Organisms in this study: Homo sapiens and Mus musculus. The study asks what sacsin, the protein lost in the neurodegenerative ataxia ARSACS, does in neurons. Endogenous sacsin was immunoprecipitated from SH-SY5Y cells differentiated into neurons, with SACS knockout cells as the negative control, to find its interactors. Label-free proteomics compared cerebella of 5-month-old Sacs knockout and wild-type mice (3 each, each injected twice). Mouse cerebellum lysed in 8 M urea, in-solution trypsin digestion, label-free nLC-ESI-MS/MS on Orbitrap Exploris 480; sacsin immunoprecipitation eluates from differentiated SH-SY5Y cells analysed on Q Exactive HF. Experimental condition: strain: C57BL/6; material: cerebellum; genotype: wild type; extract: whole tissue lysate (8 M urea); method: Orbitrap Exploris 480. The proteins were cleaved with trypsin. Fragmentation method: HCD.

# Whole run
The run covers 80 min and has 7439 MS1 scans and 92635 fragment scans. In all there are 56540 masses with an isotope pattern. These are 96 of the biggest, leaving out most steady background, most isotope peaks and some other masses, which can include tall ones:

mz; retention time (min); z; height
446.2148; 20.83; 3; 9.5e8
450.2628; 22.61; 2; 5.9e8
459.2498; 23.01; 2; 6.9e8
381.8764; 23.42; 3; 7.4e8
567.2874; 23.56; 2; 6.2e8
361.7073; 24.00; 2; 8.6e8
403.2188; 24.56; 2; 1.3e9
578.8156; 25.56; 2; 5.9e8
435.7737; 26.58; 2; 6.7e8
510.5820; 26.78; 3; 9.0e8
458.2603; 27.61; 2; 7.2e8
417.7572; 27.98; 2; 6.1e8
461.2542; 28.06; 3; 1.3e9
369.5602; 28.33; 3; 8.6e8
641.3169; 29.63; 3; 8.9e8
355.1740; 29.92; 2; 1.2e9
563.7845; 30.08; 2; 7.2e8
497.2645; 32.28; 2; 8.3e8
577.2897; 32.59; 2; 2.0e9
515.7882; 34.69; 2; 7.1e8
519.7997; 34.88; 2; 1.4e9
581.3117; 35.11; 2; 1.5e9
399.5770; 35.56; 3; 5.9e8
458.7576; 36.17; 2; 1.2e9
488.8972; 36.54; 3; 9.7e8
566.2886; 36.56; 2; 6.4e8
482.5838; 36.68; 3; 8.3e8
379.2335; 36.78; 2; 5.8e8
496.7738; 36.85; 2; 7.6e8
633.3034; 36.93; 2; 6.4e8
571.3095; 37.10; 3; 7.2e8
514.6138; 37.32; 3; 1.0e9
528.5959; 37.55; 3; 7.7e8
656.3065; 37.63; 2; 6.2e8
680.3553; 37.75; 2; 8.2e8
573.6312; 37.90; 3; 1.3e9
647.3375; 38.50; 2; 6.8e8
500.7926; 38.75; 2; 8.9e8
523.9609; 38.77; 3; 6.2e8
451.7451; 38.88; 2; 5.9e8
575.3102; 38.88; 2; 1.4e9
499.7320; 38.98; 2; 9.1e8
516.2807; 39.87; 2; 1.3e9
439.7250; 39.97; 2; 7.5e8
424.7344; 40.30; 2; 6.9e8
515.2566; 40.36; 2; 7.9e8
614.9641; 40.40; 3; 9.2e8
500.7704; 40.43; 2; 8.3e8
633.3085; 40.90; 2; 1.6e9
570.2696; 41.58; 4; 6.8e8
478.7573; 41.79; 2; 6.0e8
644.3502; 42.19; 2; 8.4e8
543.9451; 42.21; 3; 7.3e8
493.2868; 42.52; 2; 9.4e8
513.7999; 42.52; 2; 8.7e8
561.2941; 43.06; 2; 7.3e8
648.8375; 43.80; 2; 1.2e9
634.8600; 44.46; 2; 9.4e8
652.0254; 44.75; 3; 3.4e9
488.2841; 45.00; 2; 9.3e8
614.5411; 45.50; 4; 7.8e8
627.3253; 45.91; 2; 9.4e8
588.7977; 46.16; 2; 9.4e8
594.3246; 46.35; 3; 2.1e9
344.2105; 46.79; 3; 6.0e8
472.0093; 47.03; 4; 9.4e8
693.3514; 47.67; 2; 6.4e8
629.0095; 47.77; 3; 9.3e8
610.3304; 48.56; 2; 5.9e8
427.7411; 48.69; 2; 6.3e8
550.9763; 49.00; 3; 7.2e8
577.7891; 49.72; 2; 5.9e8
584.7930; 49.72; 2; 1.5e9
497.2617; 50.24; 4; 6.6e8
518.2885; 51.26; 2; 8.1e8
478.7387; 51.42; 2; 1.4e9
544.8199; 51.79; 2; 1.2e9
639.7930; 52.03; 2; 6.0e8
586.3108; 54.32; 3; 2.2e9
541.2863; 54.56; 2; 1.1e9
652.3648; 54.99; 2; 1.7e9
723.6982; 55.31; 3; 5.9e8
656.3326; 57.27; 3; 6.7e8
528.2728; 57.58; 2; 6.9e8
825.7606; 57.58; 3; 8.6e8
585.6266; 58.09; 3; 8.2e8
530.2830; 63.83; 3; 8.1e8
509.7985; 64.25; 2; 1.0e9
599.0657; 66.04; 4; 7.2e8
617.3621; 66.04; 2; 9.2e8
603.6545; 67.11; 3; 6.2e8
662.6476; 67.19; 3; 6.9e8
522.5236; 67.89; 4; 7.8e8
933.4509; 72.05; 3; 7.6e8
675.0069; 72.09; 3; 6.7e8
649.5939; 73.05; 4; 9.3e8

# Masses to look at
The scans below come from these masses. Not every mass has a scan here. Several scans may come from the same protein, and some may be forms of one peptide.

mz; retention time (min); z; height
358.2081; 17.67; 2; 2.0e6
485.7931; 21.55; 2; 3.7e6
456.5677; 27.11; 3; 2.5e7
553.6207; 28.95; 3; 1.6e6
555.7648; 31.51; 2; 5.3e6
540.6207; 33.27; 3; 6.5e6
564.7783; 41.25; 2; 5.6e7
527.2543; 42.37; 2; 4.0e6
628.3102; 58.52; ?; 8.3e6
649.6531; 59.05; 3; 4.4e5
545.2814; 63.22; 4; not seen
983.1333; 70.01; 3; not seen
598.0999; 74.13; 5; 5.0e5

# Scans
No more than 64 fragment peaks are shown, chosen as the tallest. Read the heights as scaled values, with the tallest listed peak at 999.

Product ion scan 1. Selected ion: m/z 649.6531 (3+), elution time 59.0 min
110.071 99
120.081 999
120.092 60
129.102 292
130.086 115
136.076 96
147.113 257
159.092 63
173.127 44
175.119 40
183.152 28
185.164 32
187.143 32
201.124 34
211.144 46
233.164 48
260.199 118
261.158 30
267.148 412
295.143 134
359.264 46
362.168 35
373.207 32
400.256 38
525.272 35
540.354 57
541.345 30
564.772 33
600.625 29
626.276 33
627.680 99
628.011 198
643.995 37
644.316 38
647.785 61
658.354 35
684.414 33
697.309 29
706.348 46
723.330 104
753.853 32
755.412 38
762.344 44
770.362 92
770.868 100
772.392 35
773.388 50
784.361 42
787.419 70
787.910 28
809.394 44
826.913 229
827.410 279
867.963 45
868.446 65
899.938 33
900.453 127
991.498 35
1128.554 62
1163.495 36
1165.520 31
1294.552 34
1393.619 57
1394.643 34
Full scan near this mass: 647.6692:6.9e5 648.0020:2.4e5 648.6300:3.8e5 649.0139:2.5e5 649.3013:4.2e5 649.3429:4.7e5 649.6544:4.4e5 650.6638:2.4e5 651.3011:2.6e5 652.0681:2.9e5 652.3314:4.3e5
What each peak is:
y1+	147.113
y2+	260.199
y3+	359.264
y8+	991.498
y9+	1128.554
y9++	564.772
y13++	770.362
y14++	826.913
y15++	900.453
b2+	295.143
y1-H2O+	129.102
y1-NH3+	130.086
a2+	267.148
immonium H	110.071
immonium F	120.081
immonium W	159.092
y13++ 13C	770.868
y14++ 13C	827.410
Best candidate: FFLEN(-nh3)GKHDEAWMVLK
Confidence: 70%
Next best: none found
Source protein: Synaptic vesicle glycoprotein 2A (Sv2a, Q9JIS5), if the peptide is right

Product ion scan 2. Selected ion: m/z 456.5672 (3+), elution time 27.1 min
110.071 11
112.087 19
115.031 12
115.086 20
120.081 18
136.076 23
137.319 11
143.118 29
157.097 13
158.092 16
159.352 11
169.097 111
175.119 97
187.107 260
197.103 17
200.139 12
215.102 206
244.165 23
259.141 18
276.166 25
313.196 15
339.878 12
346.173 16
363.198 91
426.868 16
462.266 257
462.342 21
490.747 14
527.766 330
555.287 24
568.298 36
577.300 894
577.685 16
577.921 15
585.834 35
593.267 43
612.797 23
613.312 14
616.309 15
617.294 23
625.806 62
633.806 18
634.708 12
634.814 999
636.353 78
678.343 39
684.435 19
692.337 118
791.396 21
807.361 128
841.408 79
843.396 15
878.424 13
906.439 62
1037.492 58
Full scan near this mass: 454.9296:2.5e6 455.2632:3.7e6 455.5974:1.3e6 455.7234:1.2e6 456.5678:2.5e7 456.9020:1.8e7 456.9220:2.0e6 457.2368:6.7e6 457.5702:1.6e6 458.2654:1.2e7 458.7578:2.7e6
What each peak is:
y1+	175.119
y2+	276.166
y3+	363.198
y4+	462.266
y5+	577.300
y6+	678.343
y7+	841.408
y9++	527.766
y11++	634.814
b2+	215.102
b7+	791.396
b8+	906.439
y1-NH3+	158.092
y2-NH3+	259.141
y3-NH3+	346.173
y8-NH3++	490.747
y9-NH3+	1037.492
y10-H2O++	568.298
y11-H2O++	625.806
a2+	187.107
internal VG	157.097
internal VGR	313.196
immonium R-NH3	112.087
immonium Y	136.076
Best candidate: VDVGRYTDVSTR
Confidence: 99%
Next best: none found
Source protein: Thioredoxin-related transmembrane protein 2 (Tmx2, Q9D710)

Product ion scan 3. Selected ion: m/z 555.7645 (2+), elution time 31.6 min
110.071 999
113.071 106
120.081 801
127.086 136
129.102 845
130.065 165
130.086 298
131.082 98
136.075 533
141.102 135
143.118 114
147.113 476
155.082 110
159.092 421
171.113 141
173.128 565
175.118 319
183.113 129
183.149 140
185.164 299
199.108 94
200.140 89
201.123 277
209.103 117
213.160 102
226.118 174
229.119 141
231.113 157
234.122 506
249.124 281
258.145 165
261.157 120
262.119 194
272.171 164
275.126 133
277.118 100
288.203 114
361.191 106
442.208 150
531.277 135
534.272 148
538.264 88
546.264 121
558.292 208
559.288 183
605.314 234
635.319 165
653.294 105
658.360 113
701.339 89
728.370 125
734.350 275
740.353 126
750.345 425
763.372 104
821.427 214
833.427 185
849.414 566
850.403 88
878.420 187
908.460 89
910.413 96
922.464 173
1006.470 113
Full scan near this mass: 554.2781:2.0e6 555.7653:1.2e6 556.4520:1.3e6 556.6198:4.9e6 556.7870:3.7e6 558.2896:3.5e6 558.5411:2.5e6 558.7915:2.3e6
What each peak is:
y1+	147.113
y5+	635.319
y6+	750.345
y7+	849.414
b2+	262.119
b3+	361.191
y1-H2O+	129.102
y1-NH3+	130.086
y2-NH3+	258.145
a2+	234.122
immonium F	120.081
Best candidate: NFVDSC(cam)LQK
Confidence: 99%
Next best: none found
Source protein: Serine/threonine-protein kinase TAO1 (Taok1, Q5F2E8) (or a close relative)

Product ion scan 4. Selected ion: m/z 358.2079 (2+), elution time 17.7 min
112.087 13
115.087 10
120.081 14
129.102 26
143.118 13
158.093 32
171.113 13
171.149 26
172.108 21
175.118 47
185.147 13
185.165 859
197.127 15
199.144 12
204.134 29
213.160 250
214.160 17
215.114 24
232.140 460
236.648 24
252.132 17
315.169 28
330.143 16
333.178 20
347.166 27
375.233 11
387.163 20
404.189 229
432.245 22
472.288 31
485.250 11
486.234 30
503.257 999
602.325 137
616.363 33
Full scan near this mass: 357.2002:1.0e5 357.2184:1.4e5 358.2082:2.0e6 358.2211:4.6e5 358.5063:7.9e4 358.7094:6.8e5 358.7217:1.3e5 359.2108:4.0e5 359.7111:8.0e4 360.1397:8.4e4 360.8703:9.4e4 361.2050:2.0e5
What each peak is:
y1+	175.118
y2+	232.140
y3+	347.166
y4+	404.189
y5+	503.257
y5++	252.132
y6+	602.325
b2+	213.160
y1-NH3+	158.093
y2-NH3+	215.114
y3-NH3+	330.143
y4-NH3+	387.163
y5-H2O+	485.250
y5-NH3+	486.234
a2+	185.165
internal VV-CO	171.149
internal VV	199.144
immonium R-NH3	112.087
Best candidate: LVVGDGR
Confidence: 99%
Next best: none found
Source protein: Protein-L-isoaspartate(D-aspartate) O-methyltransferase (Pcmt1, P23506)

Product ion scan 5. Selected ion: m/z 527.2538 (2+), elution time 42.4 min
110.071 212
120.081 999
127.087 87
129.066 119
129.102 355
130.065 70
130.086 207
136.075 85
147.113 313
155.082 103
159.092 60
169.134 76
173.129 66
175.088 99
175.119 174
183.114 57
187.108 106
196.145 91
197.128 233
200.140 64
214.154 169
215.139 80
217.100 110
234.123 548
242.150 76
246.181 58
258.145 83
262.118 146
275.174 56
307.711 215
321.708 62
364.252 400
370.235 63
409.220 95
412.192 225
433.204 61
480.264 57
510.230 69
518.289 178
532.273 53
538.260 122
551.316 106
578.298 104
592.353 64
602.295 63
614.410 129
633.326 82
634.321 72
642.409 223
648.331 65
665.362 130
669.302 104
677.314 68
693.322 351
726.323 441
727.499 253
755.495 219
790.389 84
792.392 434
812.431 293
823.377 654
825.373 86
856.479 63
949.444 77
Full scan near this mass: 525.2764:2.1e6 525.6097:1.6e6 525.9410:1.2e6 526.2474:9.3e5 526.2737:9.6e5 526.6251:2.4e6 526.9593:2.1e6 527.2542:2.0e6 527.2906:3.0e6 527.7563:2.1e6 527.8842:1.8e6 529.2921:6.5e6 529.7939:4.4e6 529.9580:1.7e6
Compared with scan 3, the neutral mass is about 57.02 Da lighter. The peaks in common include scan 3's b2+ and y1+. Moved by the same mass: that scan's y5+ to 578.298, y6+ to 693.322, y7+ to 792.392.
What each peak is:
y1+	147.113
y2+	275.174
y5+	578.298
y6+	693.322
y7+	792.392
b2+	262.118
y1-H2O+	129.102
y1-NH3+	130.086
y2-NH3+	258.145
a2+	234.123
immonium F	120.081
Best candidate: NFVDSCLQK
Confidence: 99%
Next best: none found
Source protein: Serine/threonine-protein kinase TAO1 (Taok1, Q5F2E8) (or a close relative)

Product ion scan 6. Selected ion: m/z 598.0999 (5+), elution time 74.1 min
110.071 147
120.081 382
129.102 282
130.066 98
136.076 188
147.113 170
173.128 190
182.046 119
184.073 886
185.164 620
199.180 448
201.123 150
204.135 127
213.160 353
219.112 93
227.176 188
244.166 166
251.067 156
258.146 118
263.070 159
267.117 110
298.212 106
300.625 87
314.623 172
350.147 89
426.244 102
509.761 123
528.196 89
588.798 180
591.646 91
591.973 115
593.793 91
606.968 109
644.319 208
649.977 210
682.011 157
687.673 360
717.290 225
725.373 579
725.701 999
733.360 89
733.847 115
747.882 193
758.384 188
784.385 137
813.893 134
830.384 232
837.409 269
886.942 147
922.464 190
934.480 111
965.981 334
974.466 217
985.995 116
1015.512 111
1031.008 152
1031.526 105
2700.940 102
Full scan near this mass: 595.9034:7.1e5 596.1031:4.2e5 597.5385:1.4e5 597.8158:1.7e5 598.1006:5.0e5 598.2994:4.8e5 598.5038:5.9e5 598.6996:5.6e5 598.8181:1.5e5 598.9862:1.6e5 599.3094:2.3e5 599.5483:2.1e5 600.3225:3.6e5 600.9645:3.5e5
What each peak is:
y1+	147.113
y4+	426.244
y14++	837.409
y15++	886.942
y16++	922.464
y17++	965.981
y17+++	644.319
y18+++	682.011
b2+	263.070
b7+	717.290
b8+	830.384
y1-H2O+	129.102
y2-NH3+	201.123
internal SAV	258.146
internal ALL	298.212
immonium H	110.071
immonium F	120.081
Best candidate: DM(ox)ANPTALLLSAVMM(ox)LRHMGLFDHAAK
Confidence: 35%
Next best: DM(ox)ANPTALLLSAVMMLRHM(ox)GLFDHAAK [30%]; DM(ox)ANPTALLLSAVM(ox)MLRHMGLFDHAAK [25%]
These differ only in where the modification sits.
Source protein: Isocitrate dehydrogenase [NAD] subunit alpha, mitochondrial (Idh3a, Q9D6R2)

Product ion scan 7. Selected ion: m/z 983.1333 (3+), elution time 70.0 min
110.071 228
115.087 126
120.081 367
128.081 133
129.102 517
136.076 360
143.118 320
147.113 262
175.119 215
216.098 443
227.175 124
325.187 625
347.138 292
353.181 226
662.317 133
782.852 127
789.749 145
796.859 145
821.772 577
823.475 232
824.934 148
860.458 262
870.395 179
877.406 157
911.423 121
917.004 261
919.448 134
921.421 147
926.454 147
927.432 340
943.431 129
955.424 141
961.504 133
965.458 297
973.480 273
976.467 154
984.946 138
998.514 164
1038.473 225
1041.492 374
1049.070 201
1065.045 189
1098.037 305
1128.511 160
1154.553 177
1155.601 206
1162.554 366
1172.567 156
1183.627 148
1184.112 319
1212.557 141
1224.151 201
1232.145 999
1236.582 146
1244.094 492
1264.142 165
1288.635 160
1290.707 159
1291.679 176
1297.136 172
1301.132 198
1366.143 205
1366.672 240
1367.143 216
What each peak is:
y1+	175.119
y15++	927.432
y16++	984.946
y17++	1041.492
y18++	1098.037
y19++	1162.554
y20++	1244.094
y22++	1366.143
b2+	216.098
b3+	347.138
immonium F	120.081
immonium Y	136.076
Best candidate: SQMIYEIIDNSQGFYVC(cam)PVERQNR via the M+1 peak
Confidence: 90%
Next best: none found
Source protein: Phosphoserine aminotransferase (Psat1, Q99K85)

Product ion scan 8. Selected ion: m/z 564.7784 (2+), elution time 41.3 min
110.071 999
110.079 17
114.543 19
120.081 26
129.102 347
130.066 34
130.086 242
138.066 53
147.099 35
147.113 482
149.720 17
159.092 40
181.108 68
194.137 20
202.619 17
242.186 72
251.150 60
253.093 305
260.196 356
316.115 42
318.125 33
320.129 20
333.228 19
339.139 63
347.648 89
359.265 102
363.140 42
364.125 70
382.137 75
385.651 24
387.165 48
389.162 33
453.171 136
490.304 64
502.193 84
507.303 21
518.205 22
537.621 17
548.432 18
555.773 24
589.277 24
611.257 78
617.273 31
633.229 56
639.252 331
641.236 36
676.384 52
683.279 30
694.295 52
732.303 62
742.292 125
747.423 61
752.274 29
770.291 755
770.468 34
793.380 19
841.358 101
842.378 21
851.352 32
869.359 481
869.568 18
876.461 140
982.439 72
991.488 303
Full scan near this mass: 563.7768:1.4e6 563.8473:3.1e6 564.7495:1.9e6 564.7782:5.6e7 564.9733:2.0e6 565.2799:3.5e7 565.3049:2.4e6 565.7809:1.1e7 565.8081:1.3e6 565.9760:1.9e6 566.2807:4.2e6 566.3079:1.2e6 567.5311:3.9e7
What each peak is:
y1+	147.113
y2+	260.196
y3+	359.265
y4+	490.304
y5+	676.384
y6+	747.423
y7+	876.461
y8+	991.488
b2+	253.093
b3+	382.137
b4+	453.171
b5+	639.252
b5++	320.129
b6+	770.291
b6++	385.651
b7+	869.359
b8+	982.439
y1-H2O+	129.102
y1-NH3+	130.086
y2-H2O+	242.186
b3-H2O+	364.125
b6-H2O+	752.274
b7-H2O+	851.352
a5+	611.257
a6+	742.292
p-H2O++	555.773
internal DEA	316.115
internal WM	318.125
internal EAW	387.165
internal AWM	389.162
internal DEAW	502.193
internal EAWM	518.205
immonium H	110.071
immonium W	159.092
Best candidate: HDEAWMVLK
Confidence: 99%
Next best: none found
Source protein: Synaptic vesicle glycoprotein 2A (Sv2a, Q9JIS5)

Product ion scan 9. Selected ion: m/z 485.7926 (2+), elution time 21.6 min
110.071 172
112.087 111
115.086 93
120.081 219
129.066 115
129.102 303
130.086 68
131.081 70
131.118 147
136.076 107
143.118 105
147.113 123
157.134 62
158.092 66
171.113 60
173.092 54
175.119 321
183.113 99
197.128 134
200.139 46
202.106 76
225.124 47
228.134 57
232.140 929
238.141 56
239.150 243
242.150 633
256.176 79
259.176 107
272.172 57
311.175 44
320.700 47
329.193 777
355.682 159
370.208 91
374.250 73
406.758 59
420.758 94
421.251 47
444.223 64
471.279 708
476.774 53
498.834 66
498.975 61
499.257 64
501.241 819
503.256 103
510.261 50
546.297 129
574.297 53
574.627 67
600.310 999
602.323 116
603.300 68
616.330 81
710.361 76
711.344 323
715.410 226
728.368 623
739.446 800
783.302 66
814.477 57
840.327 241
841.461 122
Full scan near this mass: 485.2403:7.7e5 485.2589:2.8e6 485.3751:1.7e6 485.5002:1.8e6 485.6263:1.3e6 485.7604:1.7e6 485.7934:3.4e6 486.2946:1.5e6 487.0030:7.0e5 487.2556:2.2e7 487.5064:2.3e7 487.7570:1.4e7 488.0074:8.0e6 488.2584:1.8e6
Against scan 4, this peptide measures about 255.17 Da heavier. Shared peaks include that scan's y1+, y2+, y5+ and y6+.
What each peak is:
y1+	175.119
y2+	232.140
y5+	503.256
y6+	602.323
y7+	715.410
b2+	256.176
b7+	739.446
y1-NH3+	158.092
b2-NH3+	239.150
immonium R-NH3	112.087
Best candidate: VRLVVGDGR
Confidence: 99%
Next best: none found
Source protein: Protein-L-isoaspartate(D-aspartate) O-methyltransferase (Pcmt1, P23506)

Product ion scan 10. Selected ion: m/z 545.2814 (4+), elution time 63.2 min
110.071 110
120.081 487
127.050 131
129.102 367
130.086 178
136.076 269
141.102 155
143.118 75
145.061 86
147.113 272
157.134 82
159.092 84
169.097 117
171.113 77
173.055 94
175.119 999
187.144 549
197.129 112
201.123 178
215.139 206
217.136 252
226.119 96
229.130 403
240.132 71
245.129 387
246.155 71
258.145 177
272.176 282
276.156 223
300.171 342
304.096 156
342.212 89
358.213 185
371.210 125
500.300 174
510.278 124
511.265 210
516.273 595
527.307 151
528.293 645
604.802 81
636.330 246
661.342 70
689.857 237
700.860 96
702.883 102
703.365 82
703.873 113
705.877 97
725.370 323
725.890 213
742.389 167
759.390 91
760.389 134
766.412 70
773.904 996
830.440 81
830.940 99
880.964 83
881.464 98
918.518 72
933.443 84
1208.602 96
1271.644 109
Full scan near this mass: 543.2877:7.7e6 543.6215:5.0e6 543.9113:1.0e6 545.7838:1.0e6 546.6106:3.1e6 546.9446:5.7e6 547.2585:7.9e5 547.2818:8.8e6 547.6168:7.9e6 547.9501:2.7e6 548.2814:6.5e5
What each peak is:
y1+	147.113
y2+	276.156
y9+	1208.602
y9++	604.802
y10++	661.342
y11++	689.857
y12++	725.370
y13++	773.904
y13+++	516.273
y14++	830.440
y15++	880.964
b2+	173.055
b3+	304.096
y1-H2O+	129.102
y1-NH3+	130.086
y2-H2O+	258.145
a2+	145.061
internal PAG	226.119
immonium H	110.071
immonium F	120.081
immonium Y	136.076
y14++ 13C	830.940
y15++ 13C	881.464
Best candidate: GDMITLPAGIYHRFTLDEK via the M+1 peak
Confidence: 99%
Next best: none found
Source protein: Acireductone dioxygenase (Adi1, Q99JT9)

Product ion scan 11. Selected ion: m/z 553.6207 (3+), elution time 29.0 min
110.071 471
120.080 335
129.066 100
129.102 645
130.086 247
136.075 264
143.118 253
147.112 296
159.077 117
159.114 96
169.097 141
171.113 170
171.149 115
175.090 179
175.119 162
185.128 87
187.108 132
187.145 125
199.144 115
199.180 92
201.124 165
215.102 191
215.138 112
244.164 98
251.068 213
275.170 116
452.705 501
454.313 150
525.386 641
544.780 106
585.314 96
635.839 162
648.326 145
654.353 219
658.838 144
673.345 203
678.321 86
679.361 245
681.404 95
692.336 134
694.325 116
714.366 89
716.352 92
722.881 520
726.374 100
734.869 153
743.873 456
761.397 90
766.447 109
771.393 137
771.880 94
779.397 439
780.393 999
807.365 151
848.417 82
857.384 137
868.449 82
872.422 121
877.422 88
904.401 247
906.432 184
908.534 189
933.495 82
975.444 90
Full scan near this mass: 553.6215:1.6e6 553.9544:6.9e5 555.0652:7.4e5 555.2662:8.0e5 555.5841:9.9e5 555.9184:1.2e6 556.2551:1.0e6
Against scan 2, the neutral mass is about 291.16 Da heavier. Shared peaks include scan 2's b2+ and b8+. Shifted by that mass, divided by the ion's charge: that scan's y3+ to 654.353 (y5+ here), y5+ to 868.449 (y7+ here), y9++ to 673.345 (y11++ here), y11++ to 780.393 (y13++ here).
What each peak is:
y1+	147.112
y5+	654.353
y7+	868.449
y11++	673.345
y12++	722.881
y13++	780.393
b2+	215.102
b8+	906.432
y1-H2O+	129.102
y1-NH3+	130.086
y12-NH3++	714.366
y13-H2O++	771.393
y13-NH3++	771.880
a2+	187.108
immonium Y	136.075
Best candidate: VDVGRYTDVSTRYK
Confidence: 99%
Next best: none found
Source protein: Thioredoxin-related transmembrane protein 2 (Tmx2, Q9D710)

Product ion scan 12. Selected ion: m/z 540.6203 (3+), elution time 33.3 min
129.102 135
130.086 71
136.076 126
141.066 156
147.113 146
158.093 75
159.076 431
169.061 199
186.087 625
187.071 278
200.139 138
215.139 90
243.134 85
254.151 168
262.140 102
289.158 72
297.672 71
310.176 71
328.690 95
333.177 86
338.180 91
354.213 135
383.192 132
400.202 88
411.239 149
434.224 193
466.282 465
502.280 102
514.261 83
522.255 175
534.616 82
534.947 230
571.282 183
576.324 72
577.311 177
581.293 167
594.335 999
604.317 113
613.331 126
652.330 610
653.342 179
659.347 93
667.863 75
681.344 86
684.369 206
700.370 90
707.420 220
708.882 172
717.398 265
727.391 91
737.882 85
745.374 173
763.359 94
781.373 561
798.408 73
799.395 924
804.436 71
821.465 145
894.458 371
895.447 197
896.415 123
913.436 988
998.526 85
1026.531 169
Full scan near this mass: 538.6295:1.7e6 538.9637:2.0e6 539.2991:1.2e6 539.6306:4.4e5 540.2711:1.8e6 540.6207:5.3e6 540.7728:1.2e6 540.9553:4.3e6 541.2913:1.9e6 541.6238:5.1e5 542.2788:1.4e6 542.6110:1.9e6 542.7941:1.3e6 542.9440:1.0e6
What each peak is:
y1+	147.113
y3+	466.282
y4+	594.335
y4++	297.672
y5+	707.420
y5++	354.213
y6+	821.465
y6++	411.239
y10++	667.863
y11++	717.398
y12+++	502.280
b2+	187.071
b5+	571.282
b6+	684.369
b7+	799.395
b7++	400.202
b8+	913.436
b9+	1026.531
y1-H2O+	129.102
y1-NH3+	130.086
y4-H2O+	576.324
y4-NH3+	577.311
y4-NH3++	289.158
y6-NH3+	804.436
y9-NH3++	581.293
y10-NH3++	659.347
y11-NH3++	708.882
b2-H2O+	169.061
b8-NH3+	896.415
a2+	159.076
a9+	998.526
p-H2O+++	534.616
p-NH3+++	534.947
internal EL-CO	215.139
internal EL	243.134
internal RELD	514.261
immonium Y	136.076
Best candidate: DAVRELDNLQYRK
Confidence: 99%
Next best: none found
Source protein: Serine/threonine-protein kinase TAO1 (Taok1, Q5F2E8) (or a close relative)

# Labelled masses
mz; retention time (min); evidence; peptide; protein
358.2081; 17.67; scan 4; LVVGDGR; Pcmt1
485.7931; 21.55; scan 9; VRLVVGDGR; Pcmt1
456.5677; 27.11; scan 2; VDVGRYTDVSTR; Tmx2
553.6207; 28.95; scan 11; VDVGRYTDVSTRYK; Tmx2
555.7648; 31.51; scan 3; NFVDSC(cam)LQK; Taok1 (or a close relative)
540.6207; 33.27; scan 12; DAVRELDNLQYRK; Taok1 (or a close relative)
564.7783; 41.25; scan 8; HDEAWMVLK; Sv2a
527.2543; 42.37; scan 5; NFVDSCLQK; Taok1 (or a close relative)
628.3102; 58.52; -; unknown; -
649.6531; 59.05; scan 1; FFLEN(-nh3)GKHDEAWMVLK (uncertain); Sv2a, if the peptide is right
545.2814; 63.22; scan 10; GDMITLPAGIYHRFTLDEK via the M+1 peak; Adi1
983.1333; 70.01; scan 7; SQMIYEIIDNSQGFYVC(cam)PVERQNR via the M+1 peak; Psat1
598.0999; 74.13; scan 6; DM(ox)ANPTALLLSAVMM(ox)LRHMGLFDHAAK (site uncertain); Idh3a

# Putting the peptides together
- Scans 2 and 11: 2 peptides of Thioredoxin-related transmembrane protein 2 (Tmx2, Q9D710). These scans cover residues 194-207 of its 295 residues.
- Scans 3, 5 and 12: 2 peptides of Serine/threonine-protein kinase TAO1 (Taok1, Q5F2E8). These scans cover residues 256-264 and 299-311 of its 1001 residues. Each could also come from a close relative.
- Scans 4 and 9: 2 peptides of Protein-L-isoaspartate(D-aspartate) O-methyltransferase (Pcmt1, P23506). These scans cover residues 136-144 of its 227 residues.